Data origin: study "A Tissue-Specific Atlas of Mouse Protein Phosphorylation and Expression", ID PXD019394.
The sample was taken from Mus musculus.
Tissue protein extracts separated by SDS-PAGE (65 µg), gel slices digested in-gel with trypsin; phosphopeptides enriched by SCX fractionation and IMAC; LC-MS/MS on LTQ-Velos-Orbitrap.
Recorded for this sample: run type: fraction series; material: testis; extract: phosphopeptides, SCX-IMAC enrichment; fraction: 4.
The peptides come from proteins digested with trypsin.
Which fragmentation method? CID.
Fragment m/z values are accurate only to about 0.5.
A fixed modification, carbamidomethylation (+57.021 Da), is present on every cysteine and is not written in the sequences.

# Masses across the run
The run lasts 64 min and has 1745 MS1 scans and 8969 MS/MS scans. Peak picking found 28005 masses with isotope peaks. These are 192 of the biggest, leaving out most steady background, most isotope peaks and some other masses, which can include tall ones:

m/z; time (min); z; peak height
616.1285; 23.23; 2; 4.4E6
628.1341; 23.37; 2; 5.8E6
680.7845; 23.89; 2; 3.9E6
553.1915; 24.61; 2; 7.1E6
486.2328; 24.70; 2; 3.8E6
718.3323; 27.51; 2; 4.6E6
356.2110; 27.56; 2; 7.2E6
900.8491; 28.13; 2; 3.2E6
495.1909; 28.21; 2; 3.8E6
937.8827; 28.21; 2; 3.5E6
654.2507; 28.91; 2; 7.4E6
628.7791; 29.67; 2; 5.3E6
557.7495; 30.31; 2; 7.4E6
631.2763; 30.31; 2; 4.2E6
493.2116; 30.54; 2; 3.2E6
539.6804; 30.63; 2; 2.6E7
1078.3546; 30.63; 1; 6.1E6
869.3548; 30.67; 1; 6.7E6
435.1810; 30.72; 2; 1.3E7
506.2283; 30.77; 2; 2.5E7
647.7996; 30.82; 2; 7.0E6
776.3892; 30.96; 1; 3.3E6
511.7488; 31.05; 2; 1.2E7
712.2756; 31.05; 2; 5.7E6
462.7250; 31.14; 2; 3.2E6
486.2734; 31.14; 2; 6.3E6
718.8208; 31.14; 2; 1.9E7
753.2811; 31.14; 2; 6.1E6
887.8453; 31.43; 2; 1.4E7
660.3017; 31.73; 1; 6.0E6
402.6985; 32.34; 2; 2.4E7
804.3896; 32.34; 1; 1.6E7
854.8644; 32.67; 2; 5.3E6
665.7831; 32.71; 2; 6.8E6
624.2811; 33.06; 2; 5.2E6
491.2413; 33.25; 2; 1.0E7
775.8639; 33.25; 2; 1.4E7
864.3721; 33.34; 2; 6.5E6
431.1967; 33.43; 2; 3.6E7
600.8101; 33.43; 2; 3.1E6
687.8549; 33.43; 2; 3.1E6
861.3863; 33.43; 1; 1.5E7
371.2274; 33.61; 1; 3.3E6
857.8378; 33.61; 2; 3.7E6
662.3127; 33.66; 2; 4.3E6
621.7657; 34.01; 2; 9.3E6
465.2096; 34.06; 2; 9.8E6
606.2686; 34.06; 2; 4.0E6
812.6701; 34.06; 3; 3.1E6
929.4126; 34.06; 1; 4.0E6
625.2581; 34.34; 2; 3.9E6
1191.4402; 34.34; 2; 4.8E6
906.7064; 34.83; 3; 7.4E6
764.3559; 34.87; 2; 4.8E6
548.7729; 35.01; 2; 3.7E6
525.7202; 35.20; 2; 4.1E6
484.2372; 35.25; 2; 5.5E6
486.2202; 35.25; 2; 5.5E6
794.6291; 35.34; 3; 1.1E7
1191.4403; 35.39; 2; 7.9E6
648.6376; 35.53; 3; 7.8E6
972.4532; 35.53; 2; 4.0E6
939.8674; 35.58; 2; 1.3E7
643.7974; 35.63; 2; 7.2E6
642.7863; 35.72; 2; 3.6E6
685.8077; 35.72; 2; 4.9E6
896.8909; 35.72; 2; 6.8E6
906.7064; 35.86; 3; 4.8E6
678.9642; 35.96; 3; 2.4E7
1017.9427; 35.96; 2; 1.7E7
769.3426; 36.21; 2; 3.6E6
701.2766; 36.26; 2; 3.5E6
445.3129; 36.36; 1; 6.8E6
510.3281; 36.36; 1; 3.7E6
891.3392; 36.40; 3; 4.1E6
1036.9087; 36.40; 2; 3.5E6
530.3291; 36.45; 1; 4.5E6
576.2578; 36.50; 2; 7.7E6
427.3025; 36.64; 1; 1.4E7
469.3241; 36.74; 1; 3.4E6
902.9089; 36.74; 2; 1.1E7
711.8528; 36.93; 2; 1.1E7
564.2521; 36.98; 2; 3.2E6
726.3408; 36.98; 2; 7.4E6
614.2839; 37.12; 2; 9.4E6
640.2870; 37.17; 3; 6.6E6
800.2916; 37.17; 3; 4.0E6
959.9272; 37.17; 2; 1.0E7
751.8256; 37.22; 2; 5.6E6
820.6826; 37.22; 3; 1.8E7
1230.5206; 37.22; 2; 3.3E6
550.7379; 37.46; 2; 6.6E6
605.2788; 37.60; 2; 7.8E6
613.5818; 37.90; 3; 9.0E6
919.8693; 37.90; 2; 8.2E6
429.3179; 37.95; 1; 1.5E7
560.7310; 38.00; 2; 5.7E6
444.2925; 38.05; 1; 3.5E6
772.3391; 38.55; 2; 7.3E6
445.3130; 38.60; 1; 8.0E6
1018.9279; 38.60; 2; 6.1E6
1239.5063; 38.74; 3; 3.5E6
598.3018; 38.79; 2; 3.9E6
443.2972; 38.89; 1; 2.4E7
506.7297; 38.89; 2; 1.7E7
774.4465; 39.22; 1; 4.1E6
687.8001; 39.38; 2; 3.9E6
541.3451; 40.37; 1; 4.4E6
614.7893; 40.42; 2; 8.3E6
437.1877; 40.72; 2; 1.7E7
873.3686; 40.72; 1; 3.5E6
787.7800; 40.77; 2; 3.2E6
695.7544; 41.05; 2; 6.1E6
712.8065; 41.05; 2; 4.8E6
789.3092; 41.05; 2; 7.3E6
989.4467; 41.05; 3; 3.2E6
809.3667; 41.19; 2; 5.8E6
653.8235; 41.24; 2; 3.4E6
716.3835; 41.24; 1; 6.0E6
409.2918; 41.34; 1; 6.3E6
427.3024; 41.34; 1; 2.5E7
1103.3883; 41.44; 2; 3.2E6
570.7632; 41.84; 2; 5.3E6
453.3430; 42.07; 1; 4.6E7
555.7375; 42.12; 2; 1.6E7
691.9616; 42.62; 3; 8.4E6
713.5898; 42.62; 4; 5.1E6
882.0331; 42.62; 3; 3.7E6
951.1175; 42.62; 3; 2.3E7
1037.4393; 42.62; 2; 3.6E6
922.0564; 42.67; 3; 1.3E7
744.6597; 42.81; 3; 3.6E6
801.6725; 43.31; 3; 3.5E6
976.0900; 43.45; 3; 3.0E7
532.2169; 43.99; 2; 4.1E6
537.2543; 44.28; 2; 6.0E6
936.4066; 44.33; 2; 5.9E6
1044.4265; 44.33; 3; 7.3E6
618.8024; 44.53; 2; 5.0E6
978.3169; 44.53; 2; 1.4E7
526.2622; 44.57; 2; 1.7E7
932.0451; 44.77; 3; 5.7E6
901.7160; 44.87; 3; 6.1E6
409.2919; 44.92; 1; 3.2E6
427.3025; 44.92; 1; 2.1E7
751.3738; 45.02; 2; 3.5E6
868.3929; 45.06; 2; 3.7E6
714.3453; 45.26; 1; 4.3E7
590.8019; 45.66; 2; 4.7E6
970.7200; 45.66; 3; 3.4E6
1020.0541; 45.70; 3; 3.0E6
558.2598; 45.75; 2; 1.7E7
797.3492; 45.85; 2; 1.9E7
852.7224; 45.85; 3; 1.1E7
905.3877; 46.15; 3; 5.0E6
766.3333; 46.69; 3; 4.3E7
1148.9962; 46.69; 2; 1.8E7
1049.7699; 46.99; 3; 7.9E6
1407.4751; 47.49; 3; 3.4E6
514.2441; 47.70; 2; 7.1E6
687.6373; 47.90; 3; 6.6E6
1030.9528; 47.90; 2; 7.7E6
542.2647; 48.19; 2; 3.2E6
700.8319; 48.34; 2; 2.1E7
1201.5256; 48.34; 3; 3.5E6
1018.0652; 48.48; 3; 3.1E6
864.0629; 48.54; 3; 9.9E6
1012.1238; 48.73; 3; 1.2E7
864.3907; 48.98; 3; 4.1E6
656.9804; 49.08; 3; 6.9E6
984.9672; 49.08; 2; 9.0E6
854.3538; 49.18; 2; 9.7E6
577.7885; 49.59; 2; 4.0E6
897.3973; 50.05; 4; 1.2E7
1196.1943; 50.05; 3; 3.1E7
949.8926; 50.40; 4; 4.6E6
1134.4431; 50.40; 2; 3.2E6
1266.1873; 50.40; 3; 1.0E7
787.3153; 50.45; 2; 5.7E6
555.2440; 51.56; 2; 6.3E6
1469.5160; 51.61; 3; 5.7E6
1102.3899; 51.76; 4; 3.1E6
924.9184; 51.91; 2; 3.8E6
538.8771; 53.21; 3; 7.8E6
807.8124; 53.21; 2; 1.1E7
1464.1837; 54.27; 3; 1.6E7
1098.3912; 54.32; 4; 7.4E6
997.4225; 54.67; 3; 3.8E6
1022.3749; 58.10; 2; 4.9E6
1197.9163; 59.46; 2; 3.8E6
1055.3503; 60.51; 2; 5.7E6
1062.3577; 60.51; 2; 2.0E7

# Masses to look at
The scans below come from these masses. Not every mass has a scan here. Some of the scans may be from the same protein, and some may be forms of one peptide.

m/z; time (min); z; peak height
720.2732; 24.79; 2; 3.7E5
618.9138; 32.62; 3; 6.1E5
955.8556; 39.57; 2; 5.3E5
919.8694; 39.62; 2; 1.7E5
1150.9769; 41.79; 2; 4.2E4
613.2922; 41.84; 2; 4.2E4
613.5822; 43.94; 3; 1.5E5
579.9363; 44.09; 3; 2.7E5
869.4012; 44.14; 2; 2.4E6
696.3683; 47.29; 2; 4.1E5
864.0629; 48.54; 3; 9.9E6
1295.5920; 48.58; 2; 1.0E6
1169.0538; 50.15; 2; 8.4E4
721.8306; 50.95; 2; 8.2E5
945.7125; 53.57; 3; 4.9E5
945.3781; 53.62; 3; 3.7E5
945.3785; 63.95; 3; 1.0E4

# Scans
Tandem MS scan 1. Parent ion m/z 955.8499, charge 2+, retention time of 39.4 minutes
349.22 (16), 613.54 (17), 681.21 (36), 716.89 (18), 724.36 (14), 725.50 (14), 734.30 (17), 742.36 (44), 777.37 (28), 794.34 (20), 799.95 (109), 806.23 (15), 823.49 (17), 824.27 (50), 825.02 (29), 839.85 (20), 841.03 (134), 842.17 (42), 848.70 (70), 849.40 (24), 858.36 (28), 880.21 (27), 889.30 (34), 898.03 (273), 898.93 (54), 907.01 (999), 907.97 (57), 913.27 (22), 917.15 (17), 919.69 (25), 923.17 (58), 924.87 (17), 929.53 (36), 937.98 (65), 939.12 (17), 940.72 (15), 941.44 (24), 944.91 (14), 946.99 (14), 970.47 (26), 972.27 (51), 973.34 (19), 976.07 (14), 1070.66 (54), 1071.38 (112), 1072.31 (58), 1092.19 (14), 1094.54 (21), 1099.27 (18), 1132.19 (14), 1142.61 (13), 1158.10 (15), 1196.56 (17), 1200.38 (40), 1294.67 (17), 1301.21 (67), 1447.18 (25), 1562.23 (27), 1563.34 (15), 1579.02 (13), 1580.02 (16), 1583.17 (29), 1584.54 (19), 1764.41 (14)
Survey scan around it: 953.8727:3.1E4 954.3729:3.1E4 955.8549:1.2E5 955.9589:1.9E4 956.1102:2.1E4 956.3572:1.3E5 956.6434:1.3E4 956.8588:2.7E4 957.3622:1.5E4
Peak assignments:
- 681.21: y6
- 841.03: y7
- 970.47: y8
- 1071.38: y9
- 1200.38: y10
- 848.70: y14++
- 941.44: b8
- 824.27: y7-NH3
- 799.95: y14-H3PO4++
- 742.36: b7-H3PO4
- 923.17: b8-H2O
- 972.27: b9-H3PO4
- 913.27: a8
- 907.01: parent-H3PO4++
- 842.17: y7 isotope
- 973.34: b9-H3PO4 isotope
- 1072.31: y9 isotope
Possible sequences:
#1 TLLS(ph)DTETECGCDDSK, 85%
#2 TLLSDT(ph)ETECGCDDSK, 5%
Same sequence; the site is what is uncertain.

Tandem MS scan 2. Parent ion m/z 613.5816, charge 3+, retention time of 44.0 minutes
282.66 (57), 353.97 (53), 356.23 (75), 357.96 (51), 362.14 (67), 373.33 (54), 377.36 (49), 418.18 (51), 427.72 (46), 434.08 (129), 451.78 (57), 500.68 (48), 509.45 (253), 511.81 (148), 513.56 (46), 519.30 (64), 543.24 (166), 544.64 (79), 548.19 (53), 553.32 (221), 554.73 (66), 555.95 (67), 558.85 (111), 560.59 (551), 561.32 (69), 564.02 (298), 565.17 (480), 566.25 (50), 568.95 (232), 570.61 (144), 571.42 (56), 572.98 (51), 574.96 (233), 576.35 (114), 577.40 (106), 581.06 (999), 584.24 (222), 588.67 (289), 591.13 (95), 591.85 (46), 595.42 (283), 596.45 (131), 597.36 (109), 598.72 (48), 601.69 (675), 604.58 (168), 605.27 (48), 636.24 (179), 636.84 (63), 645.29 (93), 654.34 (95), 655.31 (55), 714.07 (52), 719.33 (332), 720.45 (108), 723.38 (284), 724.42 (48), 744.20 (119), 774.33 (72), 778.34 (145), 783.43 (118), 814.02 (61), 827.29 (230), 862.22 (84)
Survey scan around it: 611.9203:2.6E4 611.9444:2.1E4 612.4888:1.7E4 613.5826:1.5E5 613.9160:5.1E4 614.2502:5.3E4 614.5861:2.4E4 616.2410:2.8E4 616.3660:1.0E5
Peak assignments:
- 434.08: y3
- 565.17: y4
- 636.24: y5
- 723.38: y6
- 560.59: y9++
- 744.20: y12++
- 827.29: y13++
- 719.33: b6
- 558.85: b9++
- 783.43: b13++
- 548.19: y4-NH3
- 511.81: y9-H3PO4++
- 778.34: y13-H3PO4++
- 553.32: b10-H3PO4++
- 654.34: b12-H3PO4++
- 588.67: b11-H3PO4++ or y14-H2O+++
- 581.06: parent-H3PO4+++
- 566.25: y4 isotope
- 720.45: b6 isotope
- 724.42: y6 isotope
Possible sequences:
#1 GQS(ph)PRIS(ph)ETSAMCVR, 75%
#2 GQS(ph)PRISET(ph)SAMCVR, 25%
Same sequence; the site is what is uncertain.

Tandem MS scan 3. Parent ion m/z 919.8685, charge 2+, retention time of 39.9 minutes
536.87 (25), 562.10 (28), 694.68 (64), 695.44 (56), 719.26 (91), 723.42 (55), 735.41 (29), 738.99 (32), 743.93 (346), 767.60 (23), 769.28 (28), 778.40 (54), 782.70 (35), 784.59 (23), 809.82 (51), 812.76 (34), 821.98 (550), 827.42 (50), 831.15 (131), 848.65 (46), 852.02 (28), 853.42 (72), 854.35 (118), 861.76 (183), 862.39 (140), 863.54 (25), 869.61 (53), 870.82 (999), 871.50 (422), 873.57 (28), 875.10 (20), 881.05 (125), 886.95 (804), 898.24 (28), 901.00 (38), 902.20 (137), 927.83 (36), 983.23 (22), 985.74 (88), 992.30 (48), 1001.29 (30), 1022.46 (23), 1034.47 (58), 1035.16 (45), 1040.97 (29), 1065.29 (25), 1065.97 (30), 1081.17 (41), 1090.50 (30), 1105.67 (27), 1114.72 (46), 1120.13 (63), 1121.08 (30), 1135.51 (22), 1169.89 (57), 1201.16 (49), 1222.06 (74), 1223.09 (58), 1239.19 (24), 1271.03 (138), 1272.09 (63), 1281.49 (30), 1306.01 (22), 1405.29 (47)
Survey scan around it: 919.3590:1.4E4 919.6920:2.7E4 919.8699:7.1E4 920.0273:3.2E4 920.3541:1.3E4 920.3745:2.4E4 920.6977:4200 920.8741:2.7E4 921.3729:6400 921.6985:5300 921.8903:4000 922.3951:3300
Peak assignments:
- 723.42: y6
- 743.93: y12++
- 719.26: b6
- 1022.46: y9-H3PO4
- 1135.51: y10-H3PO4
- 870.82: parent-H3PO4++
Possible sequences:
#1 GQS(ph)PRISET(ph)SAMCVR, 50%
#2 GQS(ph)PRIS(ph)ETSAMCVR, 25%
#3 GQS(ph)PRISETS(ph)AMCVR, 25%
Same sequence; the site is what is uncertain.

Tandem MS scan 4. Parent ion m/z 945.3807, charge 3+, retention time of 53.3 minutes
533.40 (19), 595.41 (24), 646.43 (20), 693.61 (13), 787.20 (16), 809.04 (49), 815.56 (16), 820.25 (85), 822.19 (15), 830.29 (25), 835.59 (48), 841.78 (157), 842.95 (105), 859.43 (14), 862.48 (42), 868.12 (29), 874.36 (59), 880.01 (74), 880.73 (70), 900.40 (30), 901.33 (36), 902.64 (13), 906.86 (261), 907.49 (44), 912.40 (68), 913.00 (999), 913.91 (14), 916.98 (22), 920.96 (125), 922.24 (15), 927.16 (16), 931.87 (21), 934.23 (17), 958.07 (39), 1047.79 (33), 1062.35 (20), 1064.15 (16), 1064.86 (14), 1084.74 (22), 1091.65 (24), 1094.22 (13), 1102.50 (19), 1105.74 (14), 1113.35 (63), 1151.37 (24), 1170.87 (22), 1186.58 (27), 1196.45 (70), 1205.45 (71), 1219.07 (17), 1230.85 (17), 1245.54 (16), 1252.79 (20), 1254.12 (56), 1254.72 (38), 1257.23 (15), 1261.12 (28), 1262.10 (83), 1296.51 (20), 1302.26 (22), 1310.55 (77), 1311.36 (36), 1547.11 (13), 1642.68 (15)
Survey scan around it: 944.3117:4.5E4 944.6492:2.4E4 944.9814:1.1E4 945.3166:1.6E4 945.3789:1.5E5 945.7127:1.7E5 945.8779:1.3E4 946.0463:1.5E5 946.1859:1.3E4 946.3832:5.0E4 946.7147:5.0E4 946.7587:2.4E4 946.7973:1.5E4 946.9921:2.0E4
Peak assignments:
- 862.48: y7
- 907.49: y15++
- 958.07: y16++
- 1254.12: y20++
- 1151.37: b19++
- 841.78: y21-H3PO4+++
- 830.29: b14-H3PO4++
- 913.00: parent-H3PO4+++
Possible sequences:
#1 TLLS(ph)DT(ph)ETECGCDDSKTDISWLK, 45%
#2 TLLS(ph)DTET(ph)ECGCDDSKTDISWLK, 20%
#3 TLLS(ph)DTETECGCDDS(ph)KTDISWLK, 10%
#4 T(ph)LLSDT(ph)ETECGCDDSKTDISWLK, 10%
#5 something else, 15%
Same sequence; the site is what is uncertain.

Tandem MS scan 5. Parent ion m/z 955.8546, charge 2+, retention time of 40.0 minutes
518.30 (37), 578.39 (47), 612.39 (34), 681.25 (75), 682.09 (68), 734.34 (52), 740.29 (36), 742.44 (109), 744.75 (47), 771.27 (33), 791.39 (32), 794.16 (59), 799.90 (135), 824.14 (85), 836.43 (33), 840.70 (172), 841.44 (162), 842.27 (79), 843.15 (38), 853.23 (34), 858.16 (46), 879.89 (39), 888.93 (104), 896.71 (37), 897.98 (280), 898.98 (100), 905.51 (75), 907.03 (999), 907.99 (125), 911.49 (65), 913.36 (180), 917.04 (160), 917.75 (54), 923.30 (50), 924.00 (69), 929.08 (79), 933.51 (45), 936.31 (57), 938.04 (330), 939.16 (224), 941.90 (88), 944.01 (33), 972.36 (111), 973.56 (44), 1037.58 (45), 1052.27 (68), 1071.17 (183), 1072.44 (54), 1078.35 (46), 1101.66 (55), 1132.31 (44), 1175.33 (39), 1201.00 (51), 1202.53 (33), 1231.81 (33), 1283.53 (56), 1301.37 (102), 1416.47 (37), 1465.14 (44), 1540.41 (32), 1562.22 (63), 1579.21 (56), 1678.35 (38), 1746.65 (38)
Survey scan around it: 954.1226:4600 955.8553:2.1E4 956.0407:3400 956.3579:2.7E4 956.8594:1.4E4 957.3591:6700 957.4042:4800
Same precursor as scan 1. Shared peaks include scan 1's y6, y7 and y9.
Peak assignments:
- 681.25: y6
- 841.44: y7
- 1071.17: y9
- 1301.37: y11
- 1416.47: y12
- 905.51: y15++
- 824.14: y7-NH3
- 1283.53: y11-H2O
- 799.90: y14-H3PO4++
- 742.44: b7-H3PO4
- 923.30: b8-H2O
- 972.36: b9-H3PO4
- 1052.27: b9-H2O
- 1132.31: b10-H3PO4
- 1746.65: b15-H2O
- 913.36: a8
- 1202.53: a10
- 907.03: parent-H3PO4++
- 842.27: y7 isotope
Possible sequences:
#1 TLLS(ph)DTETECGCDDSK, 85%
#2 T(ph)LLSDTETECGCDDSK, 10%
Same sequence; the site is what is uncertain.

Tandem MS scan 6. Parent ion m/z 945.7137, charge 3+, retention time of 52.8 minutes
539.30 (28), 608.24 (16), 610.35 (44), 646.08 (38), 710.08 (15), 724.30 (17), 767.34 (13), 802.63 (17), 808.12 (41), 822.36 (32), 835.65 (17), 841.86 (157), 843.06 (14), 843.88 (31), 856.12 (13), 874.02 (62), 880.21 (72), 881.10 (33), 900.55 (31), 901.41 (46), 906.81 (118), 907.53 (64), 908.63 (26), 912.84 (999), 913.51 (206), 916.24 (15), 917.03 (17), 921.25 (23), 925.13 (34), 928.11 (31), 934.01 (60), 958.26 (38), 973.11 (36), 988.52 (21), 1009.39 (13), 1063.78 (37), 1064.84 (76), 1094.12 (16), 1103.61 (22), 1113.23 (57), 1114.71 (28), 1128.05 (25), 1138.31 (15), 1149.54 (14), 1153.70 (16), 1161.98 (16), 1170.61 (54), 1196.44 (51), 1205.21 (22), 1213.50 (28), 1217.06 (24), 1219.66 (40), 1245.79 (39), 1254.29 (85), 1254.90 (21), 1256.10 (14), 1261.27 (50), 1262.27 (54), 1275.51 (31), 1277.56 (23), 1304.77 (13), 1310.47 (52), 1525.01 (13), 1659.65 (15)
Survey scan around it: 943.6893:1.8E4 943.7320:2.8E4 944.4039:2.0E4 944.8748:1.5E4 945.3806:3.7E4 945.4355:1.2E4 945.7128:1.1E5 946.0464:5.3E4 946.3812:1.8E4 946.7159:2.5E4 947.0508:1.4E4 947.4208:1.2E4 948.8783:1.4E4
Peak assignments:
- 539.30: y9++
- 907.53: y15++
- 958.26: y16++
- 1113.23: y18++
- 1170.61: y19++
- 1254.29: y20++
- 610.35: b5
- 1310.47: b10
- 1205.21: y20-H3PO4++
- 822.36: b7-H3PO4
- 1659.65: b14-H3PO4
- 988.52: b17-H3PO4++
- 912.84: parent-H3PO4+++
Possible sequences:
#1 TLLS(ph)DT(ph)ETECGCDDSKTDISWLK at M+1, 50%
#2 TLLS(ph)DTET(ph)ECGCDDSKTDISWLK at M+1, 10%
#3 TLLS(ph)DTETECGCDDS(ph)KTDISWLK at M+1, 10%
#4 T(ph)LLSDT(ph)ETECGCDDSKTDISWLK at M+1, 5%
#5 something else, 25%
Same sequence; the site is what is uncertain.

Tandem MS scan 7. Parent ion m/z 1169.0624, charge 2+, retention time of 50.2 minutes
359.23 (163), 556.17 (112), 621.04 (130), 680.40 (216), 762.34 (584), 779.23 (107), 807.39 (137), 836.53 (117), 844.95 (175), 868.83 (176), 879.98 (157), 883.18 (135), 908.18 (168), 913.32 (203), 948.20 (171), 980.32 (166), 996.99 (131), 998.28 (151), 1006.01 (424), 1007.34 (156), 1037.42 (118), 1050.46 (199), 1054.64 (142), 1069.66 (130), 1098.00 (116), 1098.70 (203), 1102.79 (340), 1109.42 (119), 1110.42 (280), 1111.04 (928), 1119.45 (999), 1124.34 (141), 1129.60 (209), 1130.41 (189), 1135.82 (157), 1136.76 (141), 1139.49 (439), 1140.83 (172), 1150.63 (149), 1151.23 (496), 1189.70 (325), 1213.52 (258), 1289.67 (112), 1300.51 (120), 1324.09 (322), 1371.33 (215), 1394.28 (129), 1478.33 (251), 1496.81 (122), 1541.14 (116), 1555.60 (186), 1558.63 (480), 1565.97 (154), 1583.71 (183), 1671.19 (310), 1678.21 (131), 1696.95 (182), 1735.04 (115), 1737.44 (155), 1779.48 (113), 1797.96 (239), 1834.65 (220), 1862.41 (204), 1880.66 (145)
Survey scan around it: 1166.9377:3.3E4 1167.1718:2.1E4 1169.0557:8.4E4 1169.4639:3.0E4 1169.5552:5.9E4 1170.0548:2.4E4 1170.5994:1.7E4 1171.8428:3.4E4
Peak assignments:
- 359.23: y3
- 883.18: y7
- 998.28: y8
- 1213.52: y10
- 1300.51: y11
- 1558.63: y14
- 1006.01: y18++
- 836.53: b8
- 1037.42: b10
- 1583.71: b15
- 1696.95: b16
- 1797.96: b17
- 1109.42: y9-NH3
- 1289.67: y12-H3PO4
- 762.34: b7-NH3
Possible sequences:
#1 LVNPLELGNSSSQDEITT(ph)PSR, 75%
#2 LVNPLELGNSSSQDEIT(ph)TPSR, 5%
#3 LVNPLELGNSSSQDEITTPS(ph)R, 5%
Same sequence; the site is what is uncertain.

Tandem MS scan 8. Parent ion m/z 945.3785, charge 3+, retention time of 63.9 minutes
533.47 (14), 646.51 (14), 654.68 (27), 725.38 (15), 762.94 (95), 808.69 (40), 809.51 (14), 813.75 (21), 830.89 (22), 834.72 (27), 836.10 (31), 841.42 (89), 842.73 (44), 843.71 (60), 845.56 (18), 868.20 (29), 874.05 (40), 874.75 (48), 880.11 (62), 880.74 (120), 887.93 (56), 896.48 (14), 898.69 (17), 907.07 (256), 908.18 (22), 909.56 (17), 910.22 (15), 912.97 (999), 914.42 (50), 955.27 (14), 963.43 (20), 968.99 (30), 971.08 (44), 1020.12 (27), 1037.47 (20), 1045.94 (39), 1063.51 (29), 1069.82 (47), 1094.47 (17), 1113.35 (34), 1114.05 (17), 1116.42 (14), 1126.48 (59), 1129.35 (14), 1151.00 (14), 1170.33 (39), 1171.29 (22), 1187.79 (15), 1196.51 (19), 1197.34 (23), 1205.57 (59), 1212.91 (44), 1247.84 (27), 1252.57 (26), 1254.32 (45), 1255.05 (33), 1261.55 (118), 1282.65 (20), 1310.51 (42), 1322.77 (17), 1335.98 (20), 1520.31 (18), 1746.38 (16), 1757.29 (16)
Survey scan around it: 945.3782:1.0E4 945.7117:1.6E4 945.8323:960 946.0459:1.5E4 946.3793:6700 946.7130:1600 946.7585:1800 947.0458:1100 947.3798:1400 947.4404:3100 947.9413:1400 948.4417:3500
Peak assignments:
- 654.68: y11++
- 762.94: y13++
- 842.73: y14++
- 907.07: y15++
- 1170.33: y19++
- 1037.47: b17++
- 1261.55: y21-H3PO4++
- 841.42: y21-H3PO4+++
- 1045.94: b18-H3PO4++
- 912.97: parent-H3PO4+++
Possible sequences:
#1 TLLS(ph)DT(ph)ETECGCDDSKTDISWLK, 45%
#2 TLLS(ph)DTET(ph)ECGCDDSKTDISWLK, 20%
#3 TLLS(ph)DTETECGCDDS(ph)KTDISWLK, 15%
#4 something else, 20%
Same sequence; the site is what is uncertain.

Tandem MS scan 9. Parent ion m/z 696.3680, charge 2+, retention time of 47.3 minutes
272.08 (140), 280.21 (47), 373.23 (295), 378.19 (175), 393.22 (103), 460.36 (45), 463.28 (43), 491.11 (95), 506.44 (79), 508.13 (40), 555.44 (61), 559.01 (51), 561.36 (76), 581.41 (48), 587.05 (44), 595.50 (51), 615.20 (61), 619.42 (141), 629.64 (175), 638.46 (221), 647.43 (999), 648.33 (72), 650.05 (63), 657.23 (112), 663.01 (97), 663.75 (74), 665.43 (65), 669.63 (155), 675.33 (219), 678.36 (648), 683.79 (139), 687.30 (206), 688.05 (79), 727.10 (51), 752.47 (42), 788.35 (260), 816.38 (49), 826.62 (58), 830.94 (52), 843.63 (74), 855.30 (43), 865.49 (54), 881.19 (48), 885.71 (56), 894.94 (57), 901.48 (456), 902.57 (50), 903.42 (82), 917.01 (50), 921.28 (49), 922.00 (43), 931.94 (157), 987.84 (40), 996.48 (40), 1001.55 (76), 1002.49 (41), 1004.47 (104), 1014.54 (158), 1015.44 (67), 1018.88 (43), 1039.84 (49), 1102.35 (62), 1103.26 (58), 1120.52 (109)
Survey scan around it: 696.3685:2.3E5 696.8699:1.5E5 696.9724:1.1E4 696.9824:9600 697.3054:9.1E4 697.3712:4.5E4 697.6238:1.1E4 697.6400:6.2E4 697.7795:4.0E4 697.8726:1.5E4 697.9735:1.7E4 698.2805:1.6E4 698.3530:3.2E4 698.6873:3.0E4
Peak assignments:
- 272.08: y2
- 373.23: y3
- 460.36: y4
- 561.36: y5
- 675.33: y6
- 788.35: y7
- 901.48: y8
- 1014.54: y9
- 378.19: b3
- 491.11: b4
- 1120.52: b10
- 657.23: y6-H2O
- 996.48: y9-H2O
- 280.21: b3-H3PO4
- 393.22: b4-H3PO4
- 506.44: b5-H3PO4
- 619.42: b6-H3PO4
- 1001.55: b9-H2O
- 463.28: a4
- 647.43: parent-H3PO4++
- 687.30: parent-H2O++
- 902.57: y8 isotope
- 1015.44: y9 isotope
Possible sequences:
#1 S(ph)PILLINTSTPR, 99%

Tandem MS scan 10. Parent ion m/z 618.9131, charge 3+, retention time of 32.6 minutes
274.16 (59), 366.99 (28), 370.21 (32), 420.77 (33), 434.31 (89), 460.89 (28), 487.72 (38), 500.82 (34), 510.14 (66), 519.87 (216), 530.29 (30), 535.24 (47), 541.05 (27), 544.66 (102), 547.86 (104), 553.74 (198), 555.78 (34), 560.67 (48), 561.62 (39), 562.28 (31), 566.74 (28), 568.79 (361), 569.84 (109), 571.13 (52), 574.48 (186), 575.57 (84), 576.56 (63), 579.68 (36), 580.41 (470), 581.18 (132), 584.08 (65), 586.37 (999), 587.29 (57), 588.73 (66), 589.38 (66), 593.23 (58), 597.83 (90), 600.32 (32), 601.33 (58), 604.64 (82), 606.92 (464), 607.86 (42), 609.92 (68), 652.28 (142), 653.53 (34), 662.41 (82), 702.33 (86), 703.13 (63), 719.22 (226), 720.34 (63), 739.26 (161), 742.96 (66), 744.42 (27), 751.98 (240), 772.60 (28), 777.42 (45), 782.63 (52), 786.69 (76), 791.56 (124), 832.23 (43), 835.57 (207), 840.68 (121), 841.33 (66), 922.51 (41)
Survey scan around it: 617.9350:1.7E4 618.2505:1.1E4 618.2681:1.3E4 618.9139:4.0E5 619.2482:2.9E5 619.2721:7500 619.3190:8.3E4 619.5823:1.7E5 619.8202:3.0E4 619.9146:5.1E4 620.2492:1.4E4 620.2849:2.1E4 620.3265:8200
Peak assignments:
- 274.16: y2
- 434.31: y3
- 652.28: y5
- 739.26: y6
- 420.77: y7++
- 568.79: y9++
- 751.98: y12++
- 835.57: y13++
- 719.22: b6
- 791.56: b13++
- 840.68: b14++
- 519.87: y9-H3PO4++
- 553.74: b10-H3PO4++
- 588.73: b11-H3PO4++
- 662.41: b12-H3PO4++
- 702.33: b12-H2O++ or b6-NH3
- 586.37: parent-H3PO4+++
- 720.34: b6 isotope
Possible sequences:
#1 GQS(ph)PRIS(ph)ETSAM(ox)CVR, 75%
#2 GQS(ph)PRISET(ph)SAM(ox)CVR, 20%
Same sequence; the site is what is uncertain.

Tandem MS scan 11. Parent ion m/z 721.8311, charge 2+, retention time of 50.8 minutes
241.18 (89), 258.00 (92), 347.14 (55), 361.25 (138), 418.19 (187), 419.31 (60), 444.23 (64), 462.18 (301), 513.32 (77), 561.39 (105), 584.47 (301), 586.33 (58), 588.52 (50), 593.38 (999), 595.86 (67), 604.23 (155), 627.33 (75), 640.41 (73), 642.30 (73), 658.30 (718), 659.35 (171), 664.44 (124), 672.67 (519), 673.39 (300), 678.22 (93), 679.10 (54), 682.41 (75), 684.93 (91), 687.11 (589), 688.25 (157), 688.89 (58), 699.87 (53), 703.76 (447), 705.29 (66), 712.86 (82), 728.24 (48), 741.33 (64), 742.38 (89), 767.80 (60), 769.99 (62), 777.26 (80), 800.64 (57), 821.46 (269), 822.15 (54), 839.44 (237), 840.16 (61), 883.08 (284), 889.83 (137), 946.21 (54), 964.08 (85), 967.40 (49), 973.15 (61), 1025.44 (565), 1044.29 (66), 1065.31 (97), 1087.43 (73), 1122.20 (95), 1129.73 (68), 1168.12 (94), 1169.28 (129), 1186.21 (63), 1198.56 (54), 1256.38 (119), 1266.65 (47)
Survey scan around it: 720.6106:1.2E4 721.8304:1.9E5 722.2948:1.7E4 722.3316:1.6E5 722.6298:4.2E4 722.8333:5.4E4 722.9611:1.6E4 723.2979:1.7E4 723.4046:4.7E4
Peak assignments:
- 361.25: y3
- 462.18: y4
- 561.39: y5
- 658.30: y6
- 839.44: y7
- 1025.44: y8
- 513.32: y8++
- 593.38: y9++
- 258.00: b2
- 418.19: b3
- 604.23: b4
- 444.23: y4-H2O
- 640.41: y6-H2O
- 741.33: y7-H3PO4
- 821.46: y7-H2O
- 1087.43: y9-H3PO4
- 584.47: y9-H2O++
- 586.33: b4-H2O
- 1198.56: b10-H3PO4
- 672.67: parent-H3PO4++
- 712.86: parent-H2O++
- 419.31: b3 isotope
- 659.35: y6 isotope
Possible sequences:
#1 WACWT(ph)PVTTIK, 99%

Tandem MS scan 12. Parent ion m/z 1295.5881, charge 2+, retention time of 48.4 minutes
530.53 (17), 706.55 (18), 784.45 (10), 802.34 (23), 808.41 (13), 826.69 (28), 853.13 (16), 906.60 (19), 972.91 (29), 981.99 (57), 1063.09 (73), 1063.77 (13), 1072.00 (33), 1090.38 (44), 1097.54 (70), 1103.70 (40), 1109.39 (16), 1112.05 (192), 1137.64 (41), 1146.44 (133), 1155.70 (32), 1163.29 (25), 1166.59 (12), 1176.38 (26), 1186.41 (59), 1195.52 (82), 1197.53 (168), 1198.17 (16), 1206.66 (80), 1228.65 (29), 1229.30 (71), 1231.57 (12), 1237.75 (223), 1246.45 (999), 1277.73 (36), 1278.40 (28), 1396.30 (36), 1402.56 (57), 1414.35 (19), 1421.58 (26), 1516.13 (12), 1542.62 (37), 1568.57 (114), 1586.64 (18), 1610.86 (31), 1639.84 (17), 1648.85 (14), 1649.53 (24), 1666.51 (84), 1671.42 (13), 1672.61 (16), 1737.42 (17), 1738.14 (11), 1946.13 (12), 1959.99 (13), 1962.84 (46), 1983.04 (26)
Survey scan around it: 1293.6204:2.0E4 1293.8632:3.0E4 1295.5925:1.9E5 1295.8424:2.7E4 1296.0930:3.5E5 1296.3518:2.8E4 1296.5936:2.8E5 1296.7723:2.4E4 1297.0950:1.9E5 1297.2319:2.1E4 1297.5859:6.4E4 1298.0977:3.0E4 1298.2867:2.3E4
Peak assignments:
- 802.34: y8
- 1176.38: y11
- 1402.56: y13
- 1666.51: y15
- 1962.84: y18
- 981.99: y18++
- 1112.05: y20++
- 1195.52: y21++
- 1568.57: y15-H3PO4
- 1649.53: y15-NH3
- 1639.84: y16-H3PO4
- 972.91: y18-H2O++
- 1063.09: y20-H3PO4++
- 1146.44: y21-H3PO4++
- 1186.41: y21-H2O++
- 1090.38: b10-H3PO4
- 1396.30: b12-H2O
- 1246.45: parent-H3PO4++
Possible sequences:
#1 SLS(ph)PYPKAPS(ph)PEFLNGNNSVVGR, 85%
#2 something else, 15%

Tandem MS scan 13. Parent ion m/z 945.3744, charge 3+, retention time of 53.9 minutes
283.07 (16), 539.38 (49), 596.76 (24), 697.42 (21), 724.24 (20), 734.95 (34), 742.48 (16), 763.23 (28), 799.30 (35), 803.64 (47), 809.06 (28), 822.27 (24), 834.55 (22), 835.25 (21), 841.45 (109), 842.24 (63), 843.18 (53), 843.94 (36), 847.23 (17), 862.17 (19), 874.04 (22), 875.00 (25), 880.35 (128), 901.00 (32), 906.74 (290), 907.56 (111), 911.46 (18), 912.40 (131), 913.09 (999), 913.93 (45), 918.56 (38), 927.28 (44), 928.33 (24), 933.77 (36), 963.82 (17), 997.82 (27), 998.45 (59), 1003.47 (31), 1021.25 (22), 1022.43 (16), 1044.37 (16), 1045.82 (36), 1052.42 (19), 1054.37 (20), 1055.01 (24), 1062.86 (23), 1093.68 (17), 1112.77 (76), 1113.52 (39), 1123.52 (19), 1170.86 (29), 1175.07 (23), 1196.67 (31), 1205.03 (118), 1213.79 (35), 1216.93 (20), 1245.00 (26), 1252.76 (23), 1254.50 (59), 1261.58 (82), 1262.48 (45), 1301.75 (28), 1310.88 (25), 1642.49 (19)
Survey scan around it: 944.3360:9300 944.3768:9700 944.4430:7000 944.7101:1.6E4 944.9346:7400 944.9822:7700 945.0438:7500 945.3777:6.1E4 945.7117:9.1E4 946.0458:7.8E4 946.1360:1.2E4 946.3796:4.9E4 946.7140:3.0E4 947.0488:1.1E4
Peak assignments:
- 539.38: y9++
- 997.82: y16++
- 1021.25: b8
- 1642.49: b13
- 1205.03: y20-H3PO4++
- 1245.00: y20-H2O++
- 1261.58: y21-H3PO4++
- 841.45: y21-H3PO4+++
- 742.48: b7-H3PO4
- 1003.47: b8-H2O
- 1052.42: b9-H3PO4
- 1045.82: b18-H3PO4++
- 913.09: parent-H3PO4+++
- 1022.43: b8 isotope
Possible sequences:
#1 TLLS(ph)DTET(ph)ECGCDDSKTDISWLK, 50%
#2 TLLS(ph)DT(ph)ETECGCDDSKTDISWLK, 35%
#3 something else, 15%
Same sequence; the site is what is uncertain.

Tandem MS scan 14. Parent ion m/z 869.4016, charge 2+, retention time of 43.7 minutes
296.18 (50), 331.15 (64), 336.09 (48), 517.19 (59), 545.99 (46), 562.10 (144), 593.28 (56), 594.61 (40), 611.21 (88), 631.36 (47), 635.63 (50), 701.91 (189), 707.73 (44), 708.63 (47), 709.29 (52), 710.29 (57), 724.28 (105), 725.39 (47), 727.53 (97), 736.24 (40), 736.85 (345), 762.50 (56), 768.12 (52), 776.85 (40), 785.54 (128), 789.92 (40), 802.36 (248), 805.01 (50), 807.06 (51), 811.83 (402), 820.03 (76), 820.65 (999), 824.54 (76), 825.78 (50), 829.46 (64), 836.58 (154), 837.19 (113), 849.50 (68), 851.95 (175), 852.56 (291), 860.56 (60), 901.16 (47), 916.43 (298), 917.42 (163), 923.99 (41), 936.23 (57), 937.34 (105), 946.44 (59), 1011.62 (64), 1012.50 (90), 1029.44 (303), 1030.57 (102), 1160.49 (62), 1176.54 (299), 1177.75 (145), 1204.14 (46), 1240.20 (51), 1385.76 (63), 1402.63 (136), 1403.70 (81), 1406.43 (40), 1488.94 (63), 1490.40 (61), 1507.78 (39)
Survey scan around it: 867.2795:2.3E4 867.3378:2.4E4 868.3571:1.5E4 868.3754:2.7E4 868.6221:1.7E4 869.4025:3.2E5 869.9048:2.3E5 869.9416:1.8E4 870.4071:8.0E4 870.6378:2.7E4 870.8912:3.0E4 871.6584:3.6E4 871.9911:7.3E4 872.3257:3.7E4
Compared with scan 12, this peptide measures about 852.37 Da lighter. Recurring here: that scan's y8, y11 and y13.
Peak assignments:
- 331.15: y3
- 517.19: y5
- 631.36: y6
- 802.36: y8
- 916.43: y9
- 1029.44: y10
- 1176.54: y11
- 1402.63: y13
- 701.91: y13++
- 785.54: y14++
- 336.09: b3
- 562.10: b5
- 709.29: b6
- 936.23: b8
- 1011.62: y10-H2O
- 1012.50: y10-NH3
- 736.85: y14-H3PO4++
- 611.21: b6-H3PO4
- 724.28: b7-H3PO4
- 820.65: parent-H3PO4++
- 725.39: b7-H3PO4 isotope
- 917.42: y9 isotope
- 1030.57: y10 isotope
- 1403.70: y13 isotope
Possible sequences:
#1 APS(ph)PEFLNGNNSVVGR, 99%

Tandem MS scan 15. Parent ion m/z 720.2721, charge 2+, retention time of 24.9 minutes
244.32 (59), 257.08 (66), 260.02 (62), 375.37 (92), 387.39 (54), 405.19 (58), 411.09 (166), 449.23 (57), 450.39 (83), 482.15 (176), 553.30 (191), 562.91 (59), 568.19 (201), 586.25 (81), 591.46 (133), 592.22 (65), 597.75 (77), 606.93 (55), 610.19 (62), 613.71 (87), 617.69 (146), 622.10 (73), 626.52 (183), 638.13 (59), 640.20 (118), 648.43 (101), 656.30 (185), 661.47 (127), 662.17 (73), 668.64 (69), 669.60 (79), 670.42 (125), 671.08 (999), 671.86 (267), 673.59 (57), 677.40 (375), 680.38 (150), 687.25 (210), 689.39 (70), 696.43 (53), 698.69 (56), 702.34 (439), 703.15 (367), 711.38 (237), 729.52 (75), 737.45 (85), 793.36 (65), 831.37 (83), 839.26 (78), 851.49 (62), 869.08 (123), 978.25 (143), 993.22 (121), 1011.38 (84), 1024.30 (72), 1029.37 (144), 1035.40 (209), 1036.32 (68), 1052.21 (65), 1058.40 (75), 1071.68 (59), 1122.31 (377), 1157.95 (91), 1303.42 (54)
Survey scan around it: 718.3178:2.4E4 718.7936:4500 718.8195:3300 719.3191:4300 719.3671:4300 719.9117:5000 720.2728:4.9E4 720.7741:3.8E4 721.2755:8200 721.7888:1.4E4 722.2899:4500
Peak assignments:
- 244.32: y2
- 411.09: y3
- 482.15: y4
- 553.30: y5
- 831.37: y7
- 978.25: y8
- 1035.40: y9
- 1122.31: y10
- 626.52: y11++
- 669.60: y12++
- 405.19: b4
- 1029.37: b10
- 1024.30: y10-H3PO4
- 1011.38: b10-H2O
- 671.08: parent-H3PO4++
- 711.38: parent-H2O++
- 1036.32: y9 isotope
Possible sequences:
#1 TSESGM(ox)DYAAS(ph)PK, 99%

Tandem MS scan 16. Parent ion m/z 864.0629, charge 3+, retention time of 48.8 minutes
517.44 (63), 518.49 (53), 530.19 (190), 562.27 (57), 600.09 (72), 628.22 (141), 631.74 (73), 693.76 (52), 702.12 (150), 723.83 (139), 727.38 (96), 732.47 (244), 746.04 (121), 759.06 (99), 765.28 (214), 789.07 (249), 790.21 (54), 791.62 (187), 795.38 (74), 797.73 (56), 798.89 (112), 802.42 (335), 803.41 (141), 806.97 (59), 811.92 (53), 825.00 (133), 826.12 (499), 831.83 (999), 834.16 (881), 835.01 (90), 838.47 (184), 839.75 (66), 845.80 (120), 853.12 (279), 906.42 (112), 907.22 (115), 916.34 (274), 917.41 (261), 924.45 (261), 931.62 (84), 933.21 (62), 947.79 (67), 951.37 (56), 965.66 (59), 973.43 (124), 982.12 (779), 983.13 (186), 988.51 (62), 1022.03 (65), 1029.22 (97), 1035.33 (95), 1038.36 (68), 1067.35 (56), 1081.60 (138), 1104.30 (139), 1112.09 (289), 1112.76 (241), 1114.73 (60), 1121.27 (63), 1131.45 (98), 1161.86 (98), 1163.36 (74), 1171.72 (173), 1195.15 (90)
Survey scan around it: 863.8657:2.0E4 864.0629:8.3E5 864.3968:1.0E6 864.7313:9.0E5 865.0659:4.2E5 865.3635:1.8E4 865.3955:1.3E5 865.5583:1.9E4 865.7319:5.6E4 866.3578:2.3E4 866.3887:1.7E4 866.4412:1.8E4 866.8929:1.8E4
Same neutral mass as scan 12, in a different charge state and at about the same time. Recurring here: that scan's y8, y18++ and y20++.
Peak assignments:
- 517.44: y5
- 802.42: y8
- 916.34: y9
- 702.12: y13++
- 834.16: y15++
- 982.12: y18++
- 1112.09: y20++
- 628.22: b5
- 924.45: b8
- 727.38: y7-H2O
- 825.00: y15-H2O++
- 530.19: b5-H3PO4
- 906.42: b8-H2O
- 732.47: b13-H3PO4++
- 789.07: b14-H3PO4++
- 845.80: b15-H3PO4++
- 931.62: b17-H3PO4++
- 988.51: b18-H3PO4++
- 831.83: parent-H3PO4+++
- 803.41: y8 isotope
Possible sequences:
#1 SLS(ph)PYPKAPS(ph)PEFLNGNNSVVGR, 85%
#2 S(ph)LSPYPKAPS(ph)PEFLNGNNSVVGR, 15%
Same sequence; the site is what is uncertain.

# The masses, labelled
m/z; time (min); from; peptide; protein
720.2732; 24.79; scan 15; TSESGM(ox)DYAAS(ph)PK; Sycp2
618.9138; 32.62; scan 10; GQS(ph)PRIS(ph)ETSAM(ox)CVR (site uncertain); Sycp2
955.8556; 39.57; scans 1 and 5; TLLS(ph)DTETECGCDDSK (site uncertain); Sycp2
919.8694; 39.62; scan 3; GQS(ph)PRISET(ph)SAMCVR (site uncertain); Sycp2
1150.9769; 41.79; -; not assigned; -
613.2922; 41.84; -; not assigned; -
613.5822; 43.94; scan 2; GQS(ph)PRIS(ph)ETSAMCVR (site uncertain); Sycp2
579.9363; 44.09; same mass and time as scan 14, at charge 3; APS(ph)PEFLNGNNSVVGR; Sycp2
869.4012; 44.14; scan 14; APS(ph)PEFLNGNNSVVGR; Sycp2
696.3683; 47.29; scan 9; S(ph)PILLINTSTPR; Sycp2
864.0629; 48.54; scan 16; SLS(ph)PYPKAPS(ph)PEFLNGNNSVVGR (site uncertain); Sycp2
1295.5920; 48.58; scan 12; SLS(ph)PYPKAPS(ph)PEFLNGNNSVVGR; Sycp2
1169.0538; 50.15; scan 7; LVNPLELGNSSSQDEITT(ph)PSR (site uncertain); Sycp2
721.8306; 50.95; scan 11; WACWT(ph)PVTTIK; Sycp2
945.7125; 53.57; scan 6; TLLS(ph)DT(ph)ETECGCDDSKTDISWLK at M+1 (uncertain); Sycp2, if the peptide is right
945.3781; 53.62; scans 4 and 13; TLLS(ph)DTET(ph)ECGCDDSKTDISWLK (site uncertain); Sycp2
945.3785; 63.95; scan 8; TLLS(ph)DT(ph)ETECGCDDSKTDISWLK (only a guess); Sycp2, if the peptide is right

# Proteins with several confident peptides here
- Scans 1, 2, 3, 4, 5, 7, 9, 10, 11, 12, 13, 14, 15 and 16: 9 peptides of Synaptonemal complex protein 2 (Sycp2, Q9CUU3). These scans cover residues 447-467, 487-498, 517-529, 604-614, 911-933 and 1115-1152 of its 1500 residues. Scans 6 and 8 may belong here too.